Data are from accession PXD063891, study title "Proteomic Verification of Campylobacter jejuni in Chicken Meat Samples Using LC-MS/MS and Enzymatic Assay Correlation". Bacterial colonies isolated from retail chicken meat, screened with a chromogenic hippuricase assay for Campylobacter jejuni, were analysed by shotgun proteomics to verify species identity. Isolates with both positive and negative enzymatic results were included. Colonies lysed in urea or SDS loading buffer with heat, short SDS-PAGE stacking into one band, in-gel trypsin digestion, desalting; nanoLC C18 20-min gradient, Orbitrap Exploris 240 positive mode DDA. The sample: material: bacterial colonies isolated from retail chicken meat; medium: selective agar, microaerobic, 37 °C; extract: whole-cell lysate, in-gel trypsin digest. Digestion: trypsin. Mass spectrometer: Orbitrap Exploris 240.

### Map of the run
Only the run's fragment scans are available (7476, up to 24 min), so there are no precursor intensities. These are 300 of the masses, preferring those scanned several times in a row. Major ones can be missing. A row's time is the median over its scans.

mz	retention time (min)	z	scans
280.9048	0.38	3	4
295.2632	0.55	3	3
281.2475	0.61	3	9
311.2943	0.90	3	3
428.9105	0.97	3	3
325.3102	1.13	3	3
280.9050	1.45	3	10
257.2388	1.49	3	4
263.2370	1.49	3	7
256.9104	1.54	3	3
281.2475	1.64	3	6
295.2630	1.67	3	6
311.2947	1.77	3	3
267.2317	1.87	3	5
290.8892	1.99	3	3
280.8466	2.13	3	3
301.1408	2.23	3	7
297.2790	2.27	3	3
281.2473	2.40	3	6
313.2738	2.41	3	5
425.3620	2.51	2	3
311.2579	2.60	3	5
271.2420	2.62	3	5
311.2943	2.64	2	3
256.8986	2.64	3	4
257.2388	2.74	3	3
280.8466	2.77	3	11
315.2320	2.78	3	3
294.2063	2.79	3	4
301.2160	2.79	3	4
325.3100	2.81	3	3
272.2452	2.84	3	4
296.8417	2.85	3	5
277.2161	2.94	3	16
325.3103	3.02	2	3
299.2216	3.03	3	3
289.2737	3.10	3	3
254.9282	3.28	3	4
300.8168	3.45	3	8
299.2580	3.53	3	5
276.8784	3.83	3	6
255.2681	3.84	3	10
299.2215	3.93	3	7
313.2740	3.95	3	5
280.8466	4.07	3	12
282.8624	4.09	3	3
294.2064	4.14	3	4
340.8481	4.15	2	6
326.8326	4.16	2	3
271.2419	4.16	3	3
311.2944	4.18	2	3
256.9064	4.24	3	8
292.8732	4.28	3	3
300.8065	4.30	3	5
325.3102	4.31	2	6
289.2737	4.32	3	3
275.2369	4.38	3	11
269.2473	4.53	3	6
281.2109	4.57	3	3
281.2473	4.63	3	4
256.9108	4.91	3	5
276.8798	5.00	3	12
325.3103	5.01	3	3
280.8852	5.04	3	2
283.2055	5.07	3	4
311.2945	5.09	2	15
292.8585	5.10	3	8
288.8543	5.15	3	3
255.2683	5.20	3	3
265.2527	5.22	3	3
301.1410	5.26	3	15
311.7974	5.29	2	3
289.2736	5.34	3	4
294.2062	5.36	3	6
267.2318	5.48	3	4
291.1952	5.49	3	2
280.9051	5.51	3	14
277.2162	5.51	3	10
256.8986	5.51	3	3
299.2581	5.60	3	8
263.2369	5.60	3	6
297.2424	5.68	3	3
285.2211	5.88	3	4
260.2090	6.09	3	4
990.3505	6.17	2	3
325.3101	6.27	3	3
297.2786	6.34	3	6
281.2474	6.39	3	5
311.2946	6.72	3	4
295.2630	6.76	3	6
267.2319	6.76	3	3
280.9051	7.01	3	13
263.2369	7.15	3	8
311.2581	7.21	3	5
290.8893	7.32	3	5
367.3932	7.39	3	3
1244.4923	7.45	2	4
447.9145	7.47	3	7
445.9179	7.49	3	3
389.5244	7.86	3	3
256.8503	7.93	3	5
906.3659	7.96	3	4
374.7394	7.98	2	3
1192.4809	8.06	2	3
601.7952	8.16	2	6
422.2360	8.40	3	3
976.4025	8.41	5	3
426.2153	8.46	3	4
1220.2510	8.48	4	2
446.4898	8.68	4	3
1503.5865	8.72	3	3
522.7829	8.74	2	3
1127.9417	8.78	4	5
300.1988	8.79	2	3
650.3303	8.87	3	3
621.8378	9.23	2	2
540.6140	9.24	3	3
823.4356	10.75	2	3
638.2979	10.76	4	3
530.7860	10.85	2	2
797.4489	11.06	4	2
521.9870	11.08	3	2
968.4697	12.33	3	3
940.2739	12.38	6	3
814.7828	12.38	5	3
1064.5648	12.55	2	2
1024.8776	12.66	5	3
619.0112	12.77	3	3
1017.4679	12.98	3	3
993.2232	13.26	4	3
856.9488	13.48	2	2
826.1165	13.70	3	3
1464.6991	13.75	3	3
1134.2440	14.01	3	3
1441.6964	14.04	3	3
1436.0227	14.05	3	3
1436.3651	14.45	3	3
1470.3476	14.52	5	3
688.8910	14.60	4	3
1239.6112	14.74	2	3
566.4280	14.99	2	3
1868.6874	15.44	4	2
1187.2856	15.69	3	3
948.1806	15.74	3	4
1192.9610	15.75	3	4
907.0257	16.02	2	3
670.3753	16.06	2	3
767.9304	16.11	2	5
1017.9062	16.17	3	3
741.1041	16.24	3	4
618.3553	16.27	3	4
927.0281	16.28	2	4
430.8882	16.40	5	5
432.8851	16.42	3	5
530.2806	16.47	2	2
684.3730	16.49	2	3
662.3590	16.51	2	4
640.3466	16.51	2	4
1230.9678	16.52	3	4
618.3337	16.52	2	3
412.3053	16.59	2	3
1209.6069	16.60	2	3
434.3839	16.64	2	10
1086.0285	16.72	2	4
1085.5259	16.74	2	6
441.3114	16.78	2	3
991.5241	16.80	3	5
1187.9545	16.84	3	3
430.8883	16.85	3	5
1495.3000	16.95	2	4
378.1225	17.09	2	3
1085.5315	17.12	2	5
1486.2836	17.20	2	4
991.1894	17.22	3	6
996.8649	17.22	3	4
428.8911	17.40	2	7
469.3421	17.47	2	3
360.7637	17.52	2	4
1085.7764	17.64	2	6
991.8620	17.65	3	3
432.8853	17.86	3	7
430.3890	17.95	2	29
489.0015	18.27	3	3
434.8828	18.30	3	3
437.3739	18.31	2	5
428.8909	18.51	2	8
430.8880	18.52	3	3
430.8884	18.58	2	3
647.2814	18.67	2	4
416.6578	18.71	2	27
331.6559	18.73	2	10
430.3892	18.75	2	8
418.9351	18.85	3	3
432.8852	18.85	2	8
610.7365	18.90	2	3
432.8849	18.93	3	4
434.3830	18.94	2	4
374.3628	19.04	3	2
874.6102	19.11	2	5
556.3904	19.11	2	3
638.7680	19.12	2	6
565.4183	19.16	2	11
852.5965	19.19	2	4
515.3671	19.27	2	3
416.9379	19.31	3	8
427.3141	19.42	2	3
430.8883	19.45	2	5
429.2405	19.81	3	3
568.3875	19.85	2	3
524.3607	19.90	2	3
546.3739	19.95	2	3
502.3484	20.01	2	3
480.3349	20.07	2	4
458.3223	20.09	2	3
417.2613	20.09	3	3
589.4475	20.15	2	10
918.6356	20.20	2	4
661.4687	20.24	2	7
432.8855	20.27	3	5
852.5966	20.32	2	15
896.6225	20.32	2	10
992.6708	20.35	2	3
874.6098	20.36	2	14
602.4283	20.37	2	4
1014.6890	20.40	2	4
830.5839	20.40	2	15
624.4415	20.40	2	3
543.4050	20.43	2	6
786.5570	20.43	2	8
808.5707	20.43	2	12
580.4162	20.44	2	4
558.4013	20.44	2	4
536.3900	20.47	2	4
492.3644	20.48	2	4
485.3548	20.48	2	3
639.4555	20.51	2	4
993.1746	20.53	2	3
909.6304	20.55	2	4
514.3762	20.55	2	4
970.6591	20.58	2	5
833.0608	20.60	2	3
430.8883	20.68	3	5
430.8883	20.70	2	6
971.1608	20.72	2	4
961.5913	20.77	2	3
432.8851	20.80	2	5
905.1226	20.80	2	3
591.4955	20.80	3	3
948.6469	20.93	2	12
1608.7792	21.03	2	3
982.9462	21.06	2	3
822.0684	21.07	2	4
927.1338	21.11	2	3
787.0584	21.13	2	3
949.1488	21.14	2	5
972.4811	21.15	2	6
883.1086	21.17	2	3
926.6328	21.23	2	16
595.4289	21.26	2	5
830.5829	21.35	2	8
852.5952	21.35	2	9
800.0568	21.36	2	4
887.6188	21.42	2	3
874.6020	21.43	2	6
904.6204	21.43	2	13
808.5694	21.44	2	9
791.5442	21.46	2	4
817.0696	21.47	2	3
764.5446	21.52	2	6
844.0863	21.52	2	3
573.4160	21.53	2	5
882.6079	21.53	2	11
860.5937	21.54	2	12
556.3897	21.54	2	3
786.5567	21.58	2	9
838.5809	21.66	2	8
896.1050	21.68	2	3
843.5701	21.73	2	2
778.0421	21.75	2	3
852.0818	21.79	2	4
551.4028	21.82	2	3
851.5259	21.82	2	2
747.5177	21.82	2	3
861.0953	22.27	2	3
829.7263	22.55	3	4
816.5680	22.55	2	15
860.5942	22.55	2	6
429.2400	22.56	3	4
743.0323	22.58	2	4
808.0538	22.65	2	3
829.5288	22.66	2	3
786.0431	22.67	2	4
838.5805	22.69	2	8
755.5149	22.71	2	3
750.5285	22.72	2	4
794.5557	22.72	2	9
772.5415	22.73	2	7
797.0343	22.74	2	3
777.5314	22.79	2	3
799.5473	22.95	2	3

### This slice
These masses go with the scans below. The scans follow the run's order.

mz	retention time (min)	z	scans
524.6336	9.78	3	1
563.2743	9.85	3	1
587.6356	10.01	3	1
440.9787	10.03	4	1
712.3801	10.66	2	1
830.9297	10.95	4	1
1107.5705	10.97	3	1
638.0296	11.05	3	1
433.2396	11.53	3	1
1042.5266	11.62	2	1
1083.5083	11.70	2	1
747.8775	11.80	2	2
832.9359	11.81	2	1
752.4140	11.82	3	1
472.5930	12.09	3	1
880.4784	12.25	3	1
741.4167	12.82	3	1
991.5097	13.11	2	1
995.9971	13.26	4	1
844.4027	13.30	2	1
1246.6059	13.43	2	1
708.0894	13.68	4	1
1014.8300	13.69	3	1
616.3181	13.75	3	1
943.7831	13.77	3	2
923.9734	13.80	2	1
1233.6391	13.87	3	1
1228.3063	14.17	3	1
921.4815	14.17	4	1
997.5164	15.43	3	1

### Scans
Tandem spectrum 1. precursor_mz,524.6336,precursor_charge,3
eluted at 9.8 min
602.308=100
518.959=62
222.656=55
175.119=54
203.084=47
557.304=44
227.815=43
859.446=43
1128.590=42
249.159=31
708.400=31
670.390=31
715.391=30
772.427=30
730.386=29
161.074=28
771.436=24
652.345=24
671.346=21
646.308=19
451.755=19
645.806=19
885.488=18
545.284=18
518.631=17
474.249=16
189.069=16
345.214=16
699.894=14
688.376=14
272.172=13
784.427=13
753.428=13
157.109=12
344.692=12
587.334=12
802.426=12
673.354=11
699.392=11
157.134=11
Peak identities:
y1-H2O 157.109
y1 175.119
y3^2 222.656
y5^2 344.692
y7^2 451.755
precursor-H2O^3 518.631
precursor-NH3^3 518.959
b5 557.304
y10^2 587.334
b6 670.390
y5-NH3 671.346
y5 688.376
b12^2 699.392
b12^2 13C 699.894
y12^2 708.400
b7-H2O 753.428
b7 771.436
y6-NH3 784.427
y7-NH3 885.488
b10 1128.590
Proposed peptides: {"RLESALTIEDLRR": "near certain"}

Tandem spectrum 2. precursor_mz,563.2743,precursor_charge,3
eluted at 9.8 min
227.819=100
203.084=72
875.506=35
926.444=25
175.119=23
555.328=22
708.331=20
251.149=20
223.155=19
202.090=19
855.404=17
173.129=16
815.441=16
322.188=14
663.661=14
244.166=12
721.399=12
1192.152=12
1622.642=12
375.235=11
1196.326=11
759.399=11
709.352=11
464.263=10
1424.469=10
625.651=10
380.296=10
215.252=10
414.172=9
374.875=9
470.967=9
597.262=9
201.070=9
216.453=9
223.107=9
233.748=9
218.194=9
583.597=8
Peak identities:
y1 175.119
y4 464.263
y6 708.331
y7 855.404
y8 926.444
Proposed peptides: {"FKDDQKAFEDAFAR": "very likely"}

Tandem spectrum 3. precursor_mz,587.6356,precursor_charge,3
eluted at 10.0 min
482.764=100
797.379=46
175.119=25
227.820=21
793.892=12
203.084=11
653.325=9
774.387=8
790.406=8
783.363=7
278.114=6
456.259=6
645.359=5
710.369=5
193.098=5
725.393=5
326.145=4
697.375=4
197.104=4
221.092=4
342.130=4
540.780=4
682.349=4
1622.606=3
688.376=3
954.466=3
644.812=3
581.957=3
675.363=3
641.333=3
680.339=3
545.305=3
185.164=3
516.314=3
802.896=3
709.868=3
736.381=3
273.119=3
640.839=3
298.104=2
Peak identities:
y1 175.119
b2-NH3 197.104
y2-NH3 273.119
b3-NH3 326.145
internal-PED 342.130
b4 456.259
y7^2 482.764
y4 516.314
precursor-NH3^3 581.957
y10-NH3^2 644.812
y5 645.359
y10^2 653.325
b6 682.349
y11^2 709.868
b12^2 736.381
y12^2 774.387
b13^2 793.892
b7 797.379
Proposed peptides: {"GRELPEDYRELIDR": "near certain"}

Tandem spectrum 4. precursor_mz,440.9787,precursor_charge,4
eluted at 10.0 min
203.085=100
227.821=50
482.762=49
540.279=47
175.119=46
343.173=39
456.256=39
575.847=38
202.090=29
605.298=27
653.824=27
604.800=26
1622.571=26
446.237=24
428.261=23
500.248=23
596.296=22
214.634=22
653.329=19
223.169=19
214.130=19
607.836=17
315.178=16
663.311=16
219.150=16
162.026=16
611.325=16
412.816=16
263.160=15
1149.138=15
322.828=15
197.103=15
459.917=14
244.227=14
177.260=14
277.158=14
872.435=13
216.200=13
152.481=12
Same neutral mass as scan 3, at another charge and at about the same time. Recurring here: that scan's b4, y1, y7^2 and y10^2.
Peak identities:
y1 175.119
b2-NH3 197.103
b2 214.130
b5^2 277.158
a3 315.178
b3 343.173
a4 428.261
b4 456.256
y7^2 482.762
y8^2 540.279
y9^2 604.800
y9^2 13C 605.298
y10^2 653.329
Proposed peptides: {"GRELPEDYRELIDR": "near certain"}

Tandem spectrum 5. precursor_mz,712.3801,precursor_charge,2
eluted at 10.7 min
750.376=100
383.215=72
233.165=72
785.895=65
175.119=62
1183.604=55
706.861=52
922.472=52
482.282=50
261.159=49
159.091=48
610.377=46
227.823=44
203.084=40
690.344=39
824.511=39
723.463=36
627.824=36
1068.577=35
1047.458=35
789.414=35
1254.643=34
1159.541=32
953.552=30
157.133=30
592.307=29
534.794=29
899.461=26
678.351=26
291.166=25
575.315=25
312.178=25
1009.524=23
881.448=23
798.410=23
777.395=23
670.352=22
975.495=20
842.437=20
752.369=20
Peak identities:
y1 175.119
y7 752.369
y9 922.472
Proposed peptides: {"TSVTLGLASAAYNR": "toss-up"}

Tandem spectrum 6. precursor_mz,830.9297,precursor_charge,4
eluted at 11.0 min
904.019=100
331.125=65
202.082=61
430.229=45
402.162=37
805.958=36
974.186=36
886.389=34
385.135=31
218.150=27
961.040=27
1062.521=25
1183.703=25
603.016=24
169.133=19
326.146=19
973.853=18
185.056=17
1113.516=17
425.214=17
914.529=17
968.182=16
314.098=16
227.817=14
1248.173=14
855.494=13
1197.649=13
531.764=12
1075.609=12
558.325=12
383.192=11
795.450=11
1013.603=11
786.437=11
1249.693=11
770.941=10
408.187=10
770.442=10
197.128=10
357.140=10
Peak identities:
internal-PV-CO 169.133
b2-NH3 185.056
internal-PV 197.128
b2 202.082
y2 218.150
b3-NH3 314.098
internal-PGGN 326.146
b3 331.125
internal-PVAD 383.192
b4-NH3 385.135
b4 402.162
internal-PGGNV 425.214
y4 430.229
y5 558.325
y17^3 603.016
y14^2 770.442
y14^2 13C 770.941
y7 786.437
y15^2 805.958
y16^2 855.494
y17^2 904.019
y8 914.529
y18^2 961.040
y29^3 973.853
y29^3 13C 974.186
y9 1013.603
y11 1183.703
y23^2 1197.649
y24^2 1248.173
Proposed peptides: {"SNEAPGGNVTGTSDLNPVADQLGLVKEVKPDAK": "near certain"}

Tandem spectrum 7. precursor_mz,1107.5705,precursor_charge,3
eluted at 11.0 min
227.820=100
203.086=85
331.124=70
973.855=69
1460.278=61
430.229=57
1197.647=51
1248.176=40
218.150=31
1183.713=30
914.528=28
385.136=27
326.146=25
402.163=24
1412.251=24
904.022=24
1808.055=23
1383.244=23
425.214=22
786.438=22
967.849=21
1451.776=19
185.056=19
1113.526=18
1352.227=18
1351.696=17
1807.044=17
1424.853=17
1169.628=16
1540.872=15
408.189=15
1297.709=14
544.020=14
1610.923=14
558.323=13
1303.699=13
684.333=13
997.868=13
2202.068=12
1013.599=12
The same neutral mass as scan 6, in a different charge state and at about the same time. Shared peaks include that scan's y5, y7, y8, y9, y11, y17^2, y23^2 and y24^2.
Peak identities:
b2-NH3 185.056
y2 218.150
internal-PGGN 326.146
b3 331.124
b4-NH3 385.136
b4 402.163
internal-PGGNV 425.214
y4 430.229
y5 558.323
y7 786.438
y17^2 904.022
y8 914.528
y9 1013.599
y11 1183.713
y23^2 1197.647
y24^2 1248.176
y25^2 1297.709
y27^2 1383.244
y13 1424.853
y29-NH3^2 1451.776
y29^2 1460.278
y15 1610.923
y17 1807.044
y17 13C 1808.055
Proposed peptides: {"SNEAPGGNVTGTSDLNPVADQLGLVKEVKPDAK": "near certain"}

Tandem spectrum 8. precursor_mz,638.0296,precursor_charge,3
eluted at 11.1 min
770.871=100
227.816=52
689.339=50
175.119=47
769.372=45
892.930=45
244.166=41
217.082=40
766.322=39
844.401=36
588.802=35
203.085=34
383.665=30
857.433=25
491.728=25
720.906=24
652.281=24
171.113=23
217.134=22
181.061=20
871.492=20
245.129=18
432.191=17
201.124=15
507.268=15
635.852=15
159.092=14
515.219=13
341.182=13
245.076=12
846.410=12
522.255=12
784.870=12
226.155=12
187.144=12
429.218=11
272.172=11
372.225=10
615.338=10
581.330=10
Peak identities:
b2 171.113
y2-H2O 226.155
y2 244.166
b4-H2O 341.182
y4 372.225
y17^3 581.330
y12^2 635.852
y14^2 720.906
y17^2 871.492
Proposed peptides: {"GLTSLGLKEAKDLVDGAPK": "very likely"}
Further peaks fit a co-eluting peptide: DEGGRHNPFYSNYRPQFYFR (4+), giving y1 175.119, b2 245.076, b5 515.219, b6 652.281, b7 766.322, y6 857.433

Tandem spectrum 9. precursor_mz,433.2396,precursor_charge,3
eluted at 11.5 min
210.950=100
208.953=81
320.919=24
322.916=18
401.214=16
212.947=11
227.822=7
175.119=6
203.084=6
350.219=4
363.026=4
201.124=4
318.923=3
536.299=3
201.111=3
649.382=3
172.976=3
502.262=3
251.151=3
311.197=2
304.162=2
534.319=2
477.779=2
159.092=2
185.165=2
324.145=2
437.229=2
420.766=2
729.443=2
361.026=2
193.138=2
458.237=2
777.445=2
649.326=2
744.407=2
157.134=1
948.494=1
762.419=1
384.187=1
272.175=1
Peak identities:
imm(W) 159.092
y1 175.119
a2 185.165
y3^2 201.111
y2 304.162
b3 350.219
y3-NH3 384.187
y3 401.214
y4 502.262
b4 536.299
y5 649.326
b5 649.382
y6-H2O 744.407
y6 762.419
y7 948.494
Proposed peptides: {"VLHWLFTPER": "near certain"}

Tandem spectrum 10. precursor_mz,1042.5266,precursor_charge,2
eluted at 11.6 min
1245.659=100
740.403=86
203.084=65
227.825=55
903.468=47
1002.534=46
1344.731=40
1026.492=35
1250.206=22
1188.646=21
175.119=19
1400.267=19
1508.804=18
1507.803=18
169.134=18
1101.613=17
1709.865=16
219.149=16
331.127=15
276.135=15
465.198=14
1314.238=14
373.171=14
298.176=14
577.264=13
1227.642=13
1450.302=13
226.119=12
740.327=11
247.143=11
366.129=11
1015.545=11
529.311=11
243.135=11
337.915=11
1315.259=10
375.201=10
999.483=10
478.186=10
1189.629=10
Peak identities:
y1 175.119
a2 219.149
b2 247.143
internal-FQ 276.135
internal-SLP 298.176
internal-QSD 331.127
internal-SDY 366.129
b3 375.201
internal-SDYV 465.198
y5 529.311
b5 577.264
b6 740.327
y8 740.403
y9 903.468
y10 1002.534
y11 1101.613
y12 1188.646
y13-H2O 1227.642
y13 1245.659
y14 1344.731
y15 1507.803
y15 13C 1508.804
y17 1709.865
Proposed peptides: {"VFQSDYVGSVVYPGGGSLPR": "near certain"}

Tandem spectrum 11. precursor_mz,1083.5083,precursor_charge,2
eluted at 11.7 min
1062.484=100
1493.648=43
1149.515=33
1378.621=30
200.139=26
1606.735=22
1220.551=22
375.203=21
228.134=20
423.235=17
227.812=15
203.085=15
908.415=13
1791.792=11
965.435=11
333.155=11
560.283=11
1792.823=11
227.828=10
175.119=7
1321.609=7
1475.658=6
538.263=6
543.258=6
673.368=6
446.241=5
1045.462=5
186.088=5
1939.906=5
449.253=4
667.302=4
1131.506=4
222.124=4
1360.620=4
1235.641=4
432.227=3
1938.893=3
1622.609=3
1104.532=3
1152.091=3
Peak identities:
y1 175.119
internal-GQ 186.088
a2 200.139
b2 228.134
internal-FGQ 333.155
b3 375.203
y3 423.235
b4 432.227
internal-LFGQ 446.241
y4 538.263
b5-NH3 543.258
b5 560.283
y5 667.302
b6 673.368
y8 908.415
y9 965.435
y10-NH3 1045.462
y10 1062.484
b11 1104.532
y11-H2O 1131.506
y11 1149.515
y12 1220.551
y13 1321.609
y14-H2O 1360.620
y14 1378.621
y15 1493.648
y16 1606.735
y19 1938.893
y19 13C 1939.906
Proposed peptides: {"NLFGQIDGTASPGPGSEDFTR": "near certain"}

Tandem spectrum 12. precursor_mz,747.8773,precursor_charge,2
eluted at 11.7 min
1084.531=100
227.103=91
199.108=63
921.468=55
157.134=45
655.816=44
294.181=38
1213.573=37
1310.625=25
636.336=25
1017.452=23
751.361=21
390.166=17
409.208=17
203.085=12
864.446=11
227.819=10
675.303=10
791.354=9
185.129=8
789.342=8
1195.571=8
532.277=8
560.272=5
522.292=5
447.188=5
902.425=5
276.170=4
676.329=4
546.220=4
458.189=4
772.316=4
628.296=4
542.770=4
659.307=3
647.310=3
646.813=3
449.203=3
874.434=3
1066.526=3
Peak identities:
a2 157.134
b2 185.129
internal-PE-CO 199.108
internal-PE 227.103
y2-H2O 276.170
y2 294.181
internal-PEY 390.166
y3 409.208
internal-PEYG 447.188
internal-YGLD 449.203
internal-DNID 458.189
y4 522.292
y9^2 542.770
internal-PEYGL 560.272
y5 636.336
y11-H2O^2 646.813
y11-NH3^2 647.310
y11^2 655.816
internal-PEYGLD 675.303
y6 751.361
y7 864.446
y8 921.468
y9-H2O 1066.526
y9 1084.531
y10-H2O 1195.571
y10 1213.573
y11 1310.625
Proposed peptides: {"AIPEYGLDNIDFK": "near certain"}

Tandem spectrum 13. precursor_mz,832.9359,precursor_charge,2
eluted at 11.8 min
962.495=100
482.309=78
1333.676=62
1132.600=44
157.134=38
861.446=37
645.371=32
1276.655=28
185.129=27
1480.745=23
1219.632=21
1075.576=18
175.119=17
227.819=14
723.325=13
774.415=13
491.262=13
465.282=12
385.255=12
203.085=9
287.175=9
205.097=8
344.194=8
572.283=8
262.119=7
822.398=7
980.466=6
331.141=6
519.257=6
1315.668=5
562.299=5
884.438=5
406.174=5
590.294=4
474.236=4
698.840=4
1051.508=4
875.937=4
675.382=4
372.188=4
Peak identities:
a2 157.134
y1 175.119
b2 185.129
internal-FG 205.097
internal-FGG 262.119
y3 385.255
y4-NH3 465.282
y4 482.309
a7 562.299
b7-H2O 572.283
b7 590.294
y5 645.371
y6 774.415
y7 861.446
y8 962.495
y9 1075.576
y10 1132.600
y11 1219.632
y12 1276.655
y13-H2O 1315.668
y13 1333.676
y14 1480.745
Proposed peptides: {"ALFGGSGITSEYPPLR": "near certain"}

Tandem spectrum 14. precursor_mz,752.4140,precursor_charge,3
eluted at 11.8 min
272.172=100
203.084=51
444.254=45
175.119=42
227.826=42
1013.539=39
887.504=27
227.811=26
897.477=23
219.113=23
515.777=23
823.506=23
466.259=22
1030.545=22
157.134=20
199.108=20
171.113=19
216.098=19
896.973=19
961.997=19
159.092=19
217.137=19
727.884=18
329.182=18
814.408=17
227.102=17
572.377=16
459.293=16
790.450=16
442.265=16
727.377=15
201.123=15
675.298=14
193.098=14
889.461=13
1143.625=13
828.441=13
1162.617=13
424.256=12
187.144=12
Peak identities:
y1 175.119
y2 272.172
b10^2 515.777
y11 1013.539
b10 1030.545
b11 1143.625
Proposed peptides: {"LQQAGHNPLALVGGATGLIGDPR": "very likely"}

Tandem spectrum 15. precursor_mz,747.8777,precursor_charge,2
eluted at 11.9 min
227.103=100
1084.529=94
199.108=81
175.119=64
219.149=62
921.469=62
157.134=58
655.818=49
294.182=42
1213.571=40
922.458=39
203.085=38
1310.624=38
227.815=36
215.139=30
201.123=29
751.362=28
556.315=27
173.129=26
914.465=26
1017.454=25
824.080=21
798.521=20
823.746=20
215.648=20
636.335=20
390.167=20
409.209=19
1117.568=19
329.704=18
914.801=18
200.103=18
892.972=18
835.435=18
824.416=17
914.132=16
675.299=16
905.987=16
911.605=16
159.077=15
Same precursor as scan 12 and at about the same time. Recurring here: scan 12's y3, y5, y6, y8, y9, y10, y11 and y11^2.
Peak identities:
a2 157.134
y2 294.182
internal-PEY 390.167
y3 409.209
y5 636.335
y11^2 655.818
internal-PEYGLD 675.299
y6 751.362
y8 921.469
y9 1084.529
y10 1213.571
y11 1310.624
Proposed peptides: {"AIPEYGLDNIDFK": "near certain"}

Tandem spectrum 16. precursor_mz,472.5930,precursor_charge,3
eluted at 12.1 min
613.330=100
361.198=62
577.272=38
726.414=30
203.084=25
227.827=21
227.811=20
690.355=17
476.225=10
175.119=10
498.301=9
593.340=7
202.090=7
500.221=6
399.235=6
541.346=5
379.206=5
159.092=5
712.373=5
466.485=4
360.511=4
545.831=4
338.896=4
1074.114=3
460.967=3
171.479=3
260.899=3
Peak identities:
imm(W) 159.092
y1 175.119
y2 361.198
b3 399.235
y3 476.225
b4 498.301
y4 577.272
b5 613.330
y5 690.355
b6 726.414
Proposed peptides: {"RELVDIITDWR": "near certain"}

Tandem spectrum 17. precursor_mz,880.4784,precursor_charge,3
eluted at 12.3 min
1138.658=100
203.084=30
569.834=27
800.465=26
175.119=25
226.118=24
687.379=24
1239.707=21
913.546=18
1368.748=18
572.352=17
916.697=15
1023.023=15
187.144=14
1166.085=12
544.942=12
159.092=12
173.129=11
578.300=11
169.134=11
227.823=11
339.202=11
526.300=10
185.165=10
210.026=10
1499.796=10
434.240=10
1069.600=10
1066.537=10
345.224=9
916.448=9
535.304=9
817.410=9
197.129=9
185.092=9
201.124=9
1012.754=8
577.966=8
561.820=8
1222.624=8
Peak identities:
internal-SL-CO 173.129
y1 175.119
internal-SL 201.124
internal-AM 203.084
internal-PQ 226.118
b4-NH3 339.202
y3 345.224
b11-H2O^2 434.240
b13-H2O^2 526.300
b13^2 535.304
b14-H2O^2 561.820
y10^2 569.834
y5 572.352
y6 687.379
y7 800.465
y8 913.546
b13 1069.600
y10 1138.658
y11 1239.707
y12 1368.748
y13 1499.796
Proposed peptides: {"AGKVAGTAAASLAAMETPQLIDNLAVR": "very likely"}

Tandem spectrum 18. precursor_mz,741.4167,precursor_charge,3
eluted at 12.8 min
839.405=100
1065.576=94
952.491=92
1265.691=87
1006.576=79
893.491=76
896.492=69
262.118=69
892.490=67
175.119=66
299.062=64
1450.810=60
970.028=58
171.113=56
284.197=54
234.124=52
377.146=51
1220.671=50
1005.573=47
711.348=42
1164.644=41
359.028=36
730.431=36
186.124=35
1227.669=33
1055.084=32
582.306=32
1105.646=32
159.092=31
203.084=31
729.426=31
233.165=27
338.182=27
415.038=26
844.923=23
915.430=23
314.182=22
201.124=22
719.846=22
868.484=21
Peak identities:
b2 171.113
y1 175.119
internal-GK 186.124
internal-TV 201.124
internal-FGG 262.118
b3 284.197
y2 338.182
y4 582.306
y5 711.348
y6 839.405
y17^2 896.492
y7 952.491
y18^2 970.028
y20^2 1055.084
y8 1065.576
y9 1164.644
y10 1265.691
y12 1450.810
Proposed peptides: {"IGLFGGAGVGKTVLIQEMIYR": "near certain"}

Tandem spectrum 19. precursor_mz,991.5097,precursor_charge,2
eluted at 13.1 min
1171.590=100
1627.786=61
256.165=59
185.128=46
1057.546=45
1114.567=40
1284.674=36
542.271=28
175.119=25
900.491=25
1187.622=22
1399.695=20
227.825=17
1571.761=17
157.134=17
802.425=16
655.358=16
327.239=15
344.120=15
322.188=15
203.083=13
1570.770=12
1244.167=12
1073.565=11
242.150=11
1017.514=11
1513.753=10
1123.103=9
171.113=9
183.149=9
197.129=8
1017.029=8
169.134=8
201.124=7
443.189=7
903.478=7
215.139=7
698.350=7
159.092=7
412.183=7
Peak identities:
a2 157.134
internal-AV 171.113
y1 175.119
b2 185.128
internal-AAV 242.150
b3 256.165
y2 322.188
internal-GGND 344.120
y4 542.271
y5 655.358
b8 698.350
y6 802.425
y7 903.478
y9 1057.546
y10 1114.567
y11 1171.590
y12 1284.674
y13 1399.695
y14 1513.753
y15 1570.770
y15 13C 1571.761
y16 1627.786
Proposed peptides: {"LAAVGGNDLGGPGTFLGYFR": "near certain"}

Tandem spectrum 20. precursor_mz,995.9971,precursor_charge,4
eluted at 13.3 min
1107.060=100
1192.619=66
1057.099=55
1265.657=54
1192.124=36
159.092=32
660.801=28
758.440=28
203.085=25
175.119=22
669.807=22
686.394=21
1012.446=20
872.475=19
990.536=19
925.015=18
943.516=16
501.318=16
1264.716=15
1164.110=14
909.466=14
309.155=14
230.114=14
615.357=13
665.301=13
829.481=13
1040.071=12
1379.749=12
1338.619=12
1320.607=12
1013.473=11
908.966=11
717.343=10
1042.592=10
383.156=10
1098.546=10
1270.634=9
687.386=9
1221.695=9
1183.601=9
Peak identities:
imm(W) 159.092
y1 175.119
a2 230.114
y5 501.318
y6 615.357
b13-H2O^2 660.801
b6 665.301
b13^2 669.807
y7 686.394
b14-H2O^2 717.343
y8 872.475
y16^2 908.966
y16^2 13C 909.466
y9 943.516
b9 1012.446
y20-NH3^2 1098.546
y20^2 1107.060
y11-NH3 1183.601
y22^2 1192.124
y22^2 13C 1192.619
y23^2 1265.657
b13-H2O 1320.607
b13 1338.619
Proposed peptides: {"EQAQAHPYSPGATIFGLPLADRFSPEWAAWANGVAVR": "very likely"}

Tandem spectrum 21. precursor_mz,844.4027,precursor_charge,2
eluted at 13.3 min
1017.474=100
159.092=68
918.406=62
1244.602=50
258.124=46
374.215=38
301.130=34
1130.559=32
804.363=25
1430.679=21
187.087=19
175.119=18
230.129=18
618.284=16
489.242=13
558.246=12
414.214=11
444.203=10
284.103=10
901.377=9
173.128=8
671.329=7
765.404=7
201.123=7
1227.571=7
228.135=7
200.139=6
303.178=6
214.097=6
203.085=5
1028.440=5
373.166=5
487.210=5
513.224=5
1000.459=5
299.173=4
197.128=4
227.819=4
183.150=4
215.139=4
Peak identities:
imm(W) 159.092
y1 175.119
internal-NI-CO 200.139
internal-NI 228.135
a2 230.129
b2 258.124
internal-WN 301.130
y3 303.178
internal-WW 373.166
y4 374.215
internal-WNI 414.214
b3 444.203
internal-WWN 487.210
y5 489.242
b4 558.246
y6 618.284
b5 671.329
y7 804.363
y8-NH3 901.377
y8 918.406
y9 1017.474
y10 1130.559
y11-NH3 1227.571
y11 1244.602
y12 1430.679
Proposed peptides: {"AWWNIVNWEDAGAR": "near certain"}

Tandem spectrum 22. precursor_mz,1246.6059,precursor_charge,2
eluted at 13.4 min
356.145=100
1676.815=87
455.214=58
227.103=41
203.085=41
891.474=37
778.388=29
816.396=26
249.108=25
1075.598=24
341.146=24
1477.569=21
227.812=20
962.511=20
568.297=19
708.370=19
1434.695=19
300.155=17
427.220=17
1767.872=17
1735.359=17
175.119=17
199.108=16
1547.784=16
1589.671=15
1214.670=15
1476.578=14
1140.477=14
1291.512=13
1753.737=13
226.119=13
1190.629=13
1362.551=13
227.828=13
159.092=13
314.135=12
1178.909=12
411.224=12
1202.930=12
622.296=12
Peak identities:
imm(W) 159.092
y2 249.108
internal-ALD 300.155
internal-EPE 356.145
internal-DLEP 455.214
internal-PEEVL 568.297
b5 622.296
b7 778.388
y7 816.396
b8 891.474
b9 962.511
b10 1075.598
b11 1190.629
b13 1434.695
b14 1547.784
b15 1676.815
Proposed peptides: {"KGWSYGVIALDEDLEPEEVLTE": "very likely"}

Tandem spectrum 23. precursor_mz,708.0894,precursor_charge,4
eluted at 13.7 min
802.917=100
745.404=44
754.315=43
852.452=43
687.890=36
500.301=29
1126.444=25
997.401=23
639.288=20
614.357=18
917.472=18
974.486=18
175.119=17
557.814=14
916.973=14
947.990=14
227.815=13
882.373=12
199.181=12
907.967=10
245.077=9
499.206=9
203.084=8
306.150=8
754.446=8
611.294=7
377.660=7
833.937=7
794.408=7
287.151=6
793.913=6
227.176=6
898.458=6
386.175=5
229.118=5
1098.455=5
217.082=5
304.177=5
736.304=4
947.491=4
Peak identities:
y1 175.119
internal-DE-CO 217.082
internal-EV 229.118
internal-DE 245.077
b2-NH3 287.151
b2 304.177
b6^2 377.660
b8^2 499.206
y8^2 500.301
y9^2 557.814
a5 611.294
y10^2 614.357
b5 639.288
y11^2 687.890
b6-H2O 736.304
y12^2 745.404
b6 754.315
y13-H2O^2 793.913
y13-NH3^2 794.408
y13^2 802.917
y14^2 852.452
b7 882.373
y15-H2O^2 907.967
y15^2 916.973
y15^2 13C 917.472
y16^2 974.486
b8 997.401
a9 1098.455
b9 1126.444
Proposed peptides: {"FRDGYDQDEVDDFLDEVVVELRR": "near certain"}

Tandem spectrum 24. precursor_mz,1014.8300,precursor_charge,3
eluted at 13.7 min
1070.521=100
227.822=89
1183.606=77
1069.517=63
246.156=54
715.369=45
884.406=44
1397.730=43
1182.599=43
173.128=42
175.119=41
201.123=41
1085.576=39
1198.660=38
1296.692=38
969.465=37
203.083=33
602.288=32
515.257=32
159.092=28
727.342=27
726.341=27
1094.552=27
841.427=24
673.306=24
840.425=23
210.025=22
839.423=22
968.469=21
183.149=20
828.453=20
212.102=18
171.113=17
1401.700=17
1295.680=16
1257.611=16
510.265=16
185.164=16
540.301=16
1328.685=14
Peak identities:
imm(W) 159.092
internal-LS-CO 173.128
y1 175.119
internal-LS 201.123
b2 203.083
internal-PN 212.102
y2 246.156
y5 515.257
y6 602.288
b7 673.306
y7 715.369
y8 828.453
b9 884.406
y10 1085.576
b11 1094.552
y11 1198.660
b12 1257.611
Proposed peptides: {"AMRGEGAPNPIYEGEDGVIAWILSGPDAR isolated at M+1": "very likely"}

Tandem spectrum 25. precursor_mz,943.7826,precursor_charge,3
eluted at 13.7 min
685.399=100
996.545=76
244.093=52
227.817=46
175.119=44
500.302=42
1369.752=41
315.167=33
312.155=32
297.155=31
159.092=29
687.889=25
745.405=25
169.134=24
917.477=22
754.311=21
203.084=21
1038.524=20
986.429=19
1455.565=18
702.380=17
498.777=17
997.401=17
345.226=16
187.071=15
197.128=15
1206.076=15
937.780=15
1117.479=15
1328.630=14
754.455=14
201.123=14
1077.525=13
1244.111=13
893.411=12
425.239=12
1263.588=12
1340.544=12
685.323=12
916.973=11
The same neutral mass as scan 23, in a different charge state and at about the same time. Recurring here: scan 23's b6, b8, y1, y8^2, y11^2, y12^2 and y15^2.
Peak identities:
y1 175.119
y8^2 500.302
y11^2 687.889
y12^2 745.405
b6 754.311
y6-NH3 754.455
y15^2 916.973
y15^2 13C 917.477
precursor-H2O^3 937.780
b8 997.401
y17^2 1038.524
y20^2 1206.076
y21^2 1263.588
b11 1340.544
b12 1455.565
Proposed peptides: {"FRDGYDQDEVDDFLDEVVVELRR": "very likely"}

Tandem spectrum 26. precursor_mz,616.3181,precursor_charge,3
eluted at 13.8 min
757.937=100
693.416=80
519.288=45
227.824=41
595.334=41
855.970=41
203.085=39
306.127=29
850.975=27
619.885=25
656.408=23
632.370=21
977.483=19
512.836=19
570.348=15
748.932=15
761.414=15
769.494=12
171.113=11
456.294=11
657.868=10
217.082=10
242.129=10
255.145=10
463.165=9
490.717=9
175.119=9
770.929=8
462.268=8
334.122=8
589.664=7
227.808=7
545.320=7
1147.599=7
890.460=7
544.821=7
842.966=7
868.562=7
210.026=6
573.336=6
Peak identities:
b2 171.113
y1 175.119
y4 462.268
y5 519.288
y6 632.370
y7 761.414
y8 890.460
y9 977.483
y11 1147.599
Proposed peptides: {"GIETAVEAVSEELGSISR": "near certain"}

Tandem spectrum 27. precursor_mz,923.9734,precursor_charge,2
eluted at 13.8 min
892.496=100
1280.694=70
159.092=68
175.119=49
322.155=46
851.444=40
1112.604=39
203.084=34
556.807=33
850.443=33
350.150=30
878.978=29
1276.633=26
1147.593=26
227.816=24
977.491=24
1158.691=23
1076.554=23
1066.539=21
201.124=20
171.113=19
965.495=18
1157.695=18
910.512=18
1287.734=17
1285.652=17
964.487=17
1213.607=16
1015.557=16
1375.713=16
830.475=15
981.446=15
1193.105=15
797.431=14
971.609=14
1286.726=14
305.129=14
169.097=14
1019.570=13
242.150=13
Same neutral mass as scan 26, in a different charge state and at about the same time. Shared peaks include scan 26's b2, y1, y9 and y11.
Peak identities:
b2 171.113
y1 175.119
y9 977.491
y10 1076.554
y11 1147.593
y12 1276.633
y13 1375.713
Proposed peptides: {"GIETAVEAVSEELGSISR": "very likely"}

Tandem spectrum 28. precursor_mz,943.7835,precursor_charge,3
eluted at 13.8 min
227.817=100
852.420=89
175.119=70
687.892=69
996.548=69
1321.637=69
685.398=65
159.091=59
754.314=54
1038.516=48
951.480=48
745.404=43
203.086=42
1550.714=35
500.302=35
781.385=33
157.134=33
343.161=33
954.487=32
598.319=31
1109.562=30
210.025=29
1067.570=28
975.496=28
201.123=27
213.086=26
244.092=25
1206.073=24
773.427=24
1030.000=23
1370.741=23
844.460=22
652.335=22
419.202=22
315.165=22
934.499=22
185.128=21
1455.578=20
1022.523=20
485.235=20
Same neutral mass as scan 23, at another charge and at about the same time. Shared peaks include that scan's b6, y1, y8^2, y11^2 and y12^2.
Peak identities:
y1 175.119
b3 419.202
y8^2 500.302
y11^2 687.892
y12^2 745.404
b6 754.314
y17-NH3^2 1030.000
y17^2 1038.516
y20^2 1206.073
b12 1455.578
Proposed peptides: {"FRDGYDQDEVDDFLDEVVVELRR": "very likely"}

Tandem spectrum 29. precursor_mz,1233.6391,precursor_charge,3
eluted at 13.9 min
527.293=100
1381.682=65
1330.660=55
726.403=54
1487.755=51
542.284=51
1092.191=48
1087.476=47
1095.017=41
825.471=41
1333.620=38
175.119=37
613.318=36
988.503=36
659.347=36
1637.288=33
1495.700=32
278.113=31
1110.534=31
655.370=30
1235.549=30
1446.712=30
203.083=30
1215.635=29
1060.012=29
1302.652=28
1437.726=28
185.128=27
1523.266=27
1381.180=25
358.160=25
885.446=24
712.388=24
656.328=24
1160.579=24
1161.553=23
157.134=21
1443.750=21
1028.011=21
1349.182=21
Peak identities:
a2 157.134
y1 175.119
b2 185.128
internal-LED 358.160
b5 542.284
b6 655.370
y6 659.347
b7 726.403
b8 825.471
y9 988.503
y19-CH4SO^2 1028.011
y19^2 1060.012
y20^2 1110.534
y11 1215.635
y12 1330.660
y26-CH4SO^2 1349.182
y26^2 1381.180
y26^2 13C 1381.682
y27^2 1437.726
y13 1443.750
Proposed peptides: {"AILEDLAVLTGGQVVTPDM(ox)GMKLDQVTLDELGNAR": "toss-up", "AILEDLAVLTGGQVVTPDMGM(ox)KLDQVTLDELGNAR": "toss-up"}
Further peaks fit a co-eluting peptide: TREGNDLVFEMDEAGVFGDTALVFGQMDEPPGTR (3+), giving y5 527.293, b8 885.446, b10 1161.553, y12 1333.620, y13 1446.712

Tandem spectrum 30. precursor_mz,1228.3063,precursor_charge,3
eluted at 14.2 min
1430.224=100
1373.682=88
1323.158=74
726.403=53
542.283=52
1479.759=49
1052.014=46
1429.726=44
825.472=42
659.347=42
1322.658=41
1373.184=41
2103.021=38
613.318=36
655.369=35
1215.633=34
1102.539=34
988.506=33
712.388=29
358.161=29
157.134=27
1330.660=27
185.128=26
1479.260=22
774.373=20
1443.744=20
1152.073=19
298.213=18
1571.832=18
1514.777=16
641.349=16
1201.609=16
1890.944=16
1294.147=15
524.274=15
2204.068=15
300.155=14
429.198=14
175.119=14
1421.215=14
Peak identities:
a2 157.134
y1 175.119
b2 185.128
b3 298.213
internal-DLA 300.155
internal-LED 358.161
internal-EDLA 429.198
b5-H2O 524.274
b5 542.283
b6 655.369
y6 659.347
b7 726.403
y7 774.373
b8 825.472
y9 988.506
y19^2 1052.014
y20^2 1102.539
y21^2 1152.073
y22^2 1201.609
y11 1215.633
y24^2 1294.147
y25^2 1322.658
y25^2 13C 1323.158
y12 1330.660
y26^2 1373.184
y26^2 13C 1373.682
y27-NH3^2 1421.215
y27^2 1429.726
y27^2 13C 1430.224
y13 1443.744
y28^2 1479.260
y28^2 13C 1479.759
y29^2 1514.777
y14 1571.832
y17 1890.944
y19 2103.021
y20 2204.068
Proposed peptides: {"AILEDLAVLTGGQVVTPDMGMKLDQVTLDELGNAR": "near certain"}

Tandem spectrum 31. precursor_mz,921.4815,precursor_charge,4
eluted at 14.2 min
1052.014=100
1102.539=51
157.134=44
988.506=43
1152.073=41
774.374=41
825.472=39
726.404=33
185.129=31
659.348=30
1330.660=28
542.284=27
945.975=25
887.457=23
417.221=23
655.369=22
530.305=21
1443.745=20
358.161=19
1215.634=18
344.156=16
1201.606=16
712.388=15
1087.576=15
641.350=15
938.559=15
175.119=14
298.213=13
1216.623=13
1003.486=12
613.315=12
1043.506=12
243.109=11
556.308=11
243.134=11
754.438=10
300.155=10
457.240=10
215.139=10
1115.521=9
Same neutral mass as scan 30, in a different charge state and at about the same time. Shared peaks include that scan's y9, y11, y12, y13, y19^2, y20^2, y21^2 and y22^2.
Peak identities:
a2 157.134
y1 175.119
b2 185.129
internal-LT 215.139
internal-GGQ 243.109
internal-LE 243.134
b3 298.213
internal-DLA 300.155
internal-TGGQ 344.156
internal-LED 358.161
y4 417.221
y5 530.305
b5 542.284
b6 655.369
y6 659.348
b7 726.404
y7 774.374
b8 825.472
y8 887.457
b9 938.559
y17^2 945.975
y9 988.506
y18^2 1003.486
y19-NH3^2 1043.506
y19^2 1052.014
y10 1087.576
y20^2 1102.539
y21^2 1152.073
y22^2 1201.606
y11 1215.634
y12 1330.660
y13 1443.745
Proposed peptides: {"AILEDLAVLTGGQVVTPDMGMKLDQVTLDELGNAR": "near certain"}

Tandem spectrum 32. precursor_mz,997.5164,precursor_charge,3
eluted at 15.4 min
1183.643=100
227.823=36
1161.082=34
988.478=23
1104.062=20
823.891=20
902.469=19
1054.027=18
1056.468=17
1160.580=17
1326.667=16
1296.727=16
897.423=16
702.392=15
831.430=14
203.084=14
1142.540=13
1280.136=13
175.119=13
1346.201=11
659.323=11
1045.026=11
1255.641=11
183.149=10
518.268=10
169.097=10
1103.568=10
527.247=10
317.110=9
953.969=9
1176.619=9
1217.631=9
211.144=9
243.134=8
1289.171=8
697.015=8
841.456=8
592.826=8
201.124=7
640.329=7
Peak identities:
b4 317.110
b6 527.247
b7 640.329
y6 841.456
y9 1142.540
y10 1255.641
y22^2 1289.171
y11 1326.667
Proposed peptides: {"SGGDPLLELAVQLEEIALADDYFVERK": "very likely"}

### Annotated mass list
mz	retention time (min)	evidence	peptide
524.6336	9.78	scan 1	RLESALTIEDLRR
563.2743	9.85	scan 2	FKDDQKAFEDAFAR
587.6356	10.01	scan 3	GRELPEDYRELIDR
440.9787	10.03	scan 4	GRELPEDYRELIDR
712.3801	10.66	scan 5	TSVTLGLASAAYNR (uncertain)
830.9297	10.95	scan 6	SNEAPGGNVTGTSDLNPVADQLGLVKEVKPDAK
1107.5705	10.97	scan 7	SNEAPGGNVTGTSDLNPVADQLGLVKEVKPDAK
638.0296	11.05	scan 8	GLTSLGLKEAKDLVDGAPK
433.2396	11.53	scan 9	VLHWLFTPER
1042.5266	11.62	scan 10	VFQSDYVGSVVYPGGGSLPR
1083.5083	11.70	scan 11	NLFGQIDGTASPGPGSEDFTR
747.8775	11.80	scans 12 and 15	AIPEYGLDNIDFK
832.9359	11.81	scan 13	ALFGGSGITSEYPPLR
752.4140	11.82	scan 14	LQQAGHNPLALVGGATGLIGDPR
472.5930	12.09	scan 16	RELVDIITDWR
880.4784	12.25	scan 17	AGKVAGTAAASLAAMETPQLIDNLAVR
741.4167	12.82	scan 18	IGLFGGAGVGKTVLIQEMIYR
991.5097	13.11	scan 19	LAAVGGNDLGGPGTFLGYFR
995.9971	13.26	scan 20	EQAQAHPYSPGATIFGLPLADRFSPEWAAWANGVAVR
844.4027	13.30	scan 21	AWWNIVNWEDAGAR
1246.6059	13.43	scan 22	KGWSYGVIALDEDLEPEEVLTE
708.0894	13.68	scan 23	FRDGYDQDEVDDFLDEVVVELRR
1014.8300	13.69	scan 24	AMRGEGAPNPIYEGEDGVIAWILSGPDAR isolated at M+1
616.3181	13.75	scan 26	GIETAVEAVSEELGSISR
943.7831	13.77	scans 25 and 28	FRDGYDQDEVDDFLDEVVVELRR
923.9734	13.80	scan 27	GIETAVEAVSEELGSISR
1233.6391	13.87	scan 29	AILEDLAVLTGGQVVTPDM(ox)GMKLDQVTLDELGNAR (site uncertain)
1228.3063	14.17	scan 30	AILEDLAVLTGGQVVTPDMGMKLDQVTLDELGNAR
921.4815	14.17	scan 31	AILEDLAVLTGGQVVTPDMGMKLDQVTLDELGNAR
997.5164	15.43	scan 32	SGGDPLLELAVQLEEIALADDYFVERK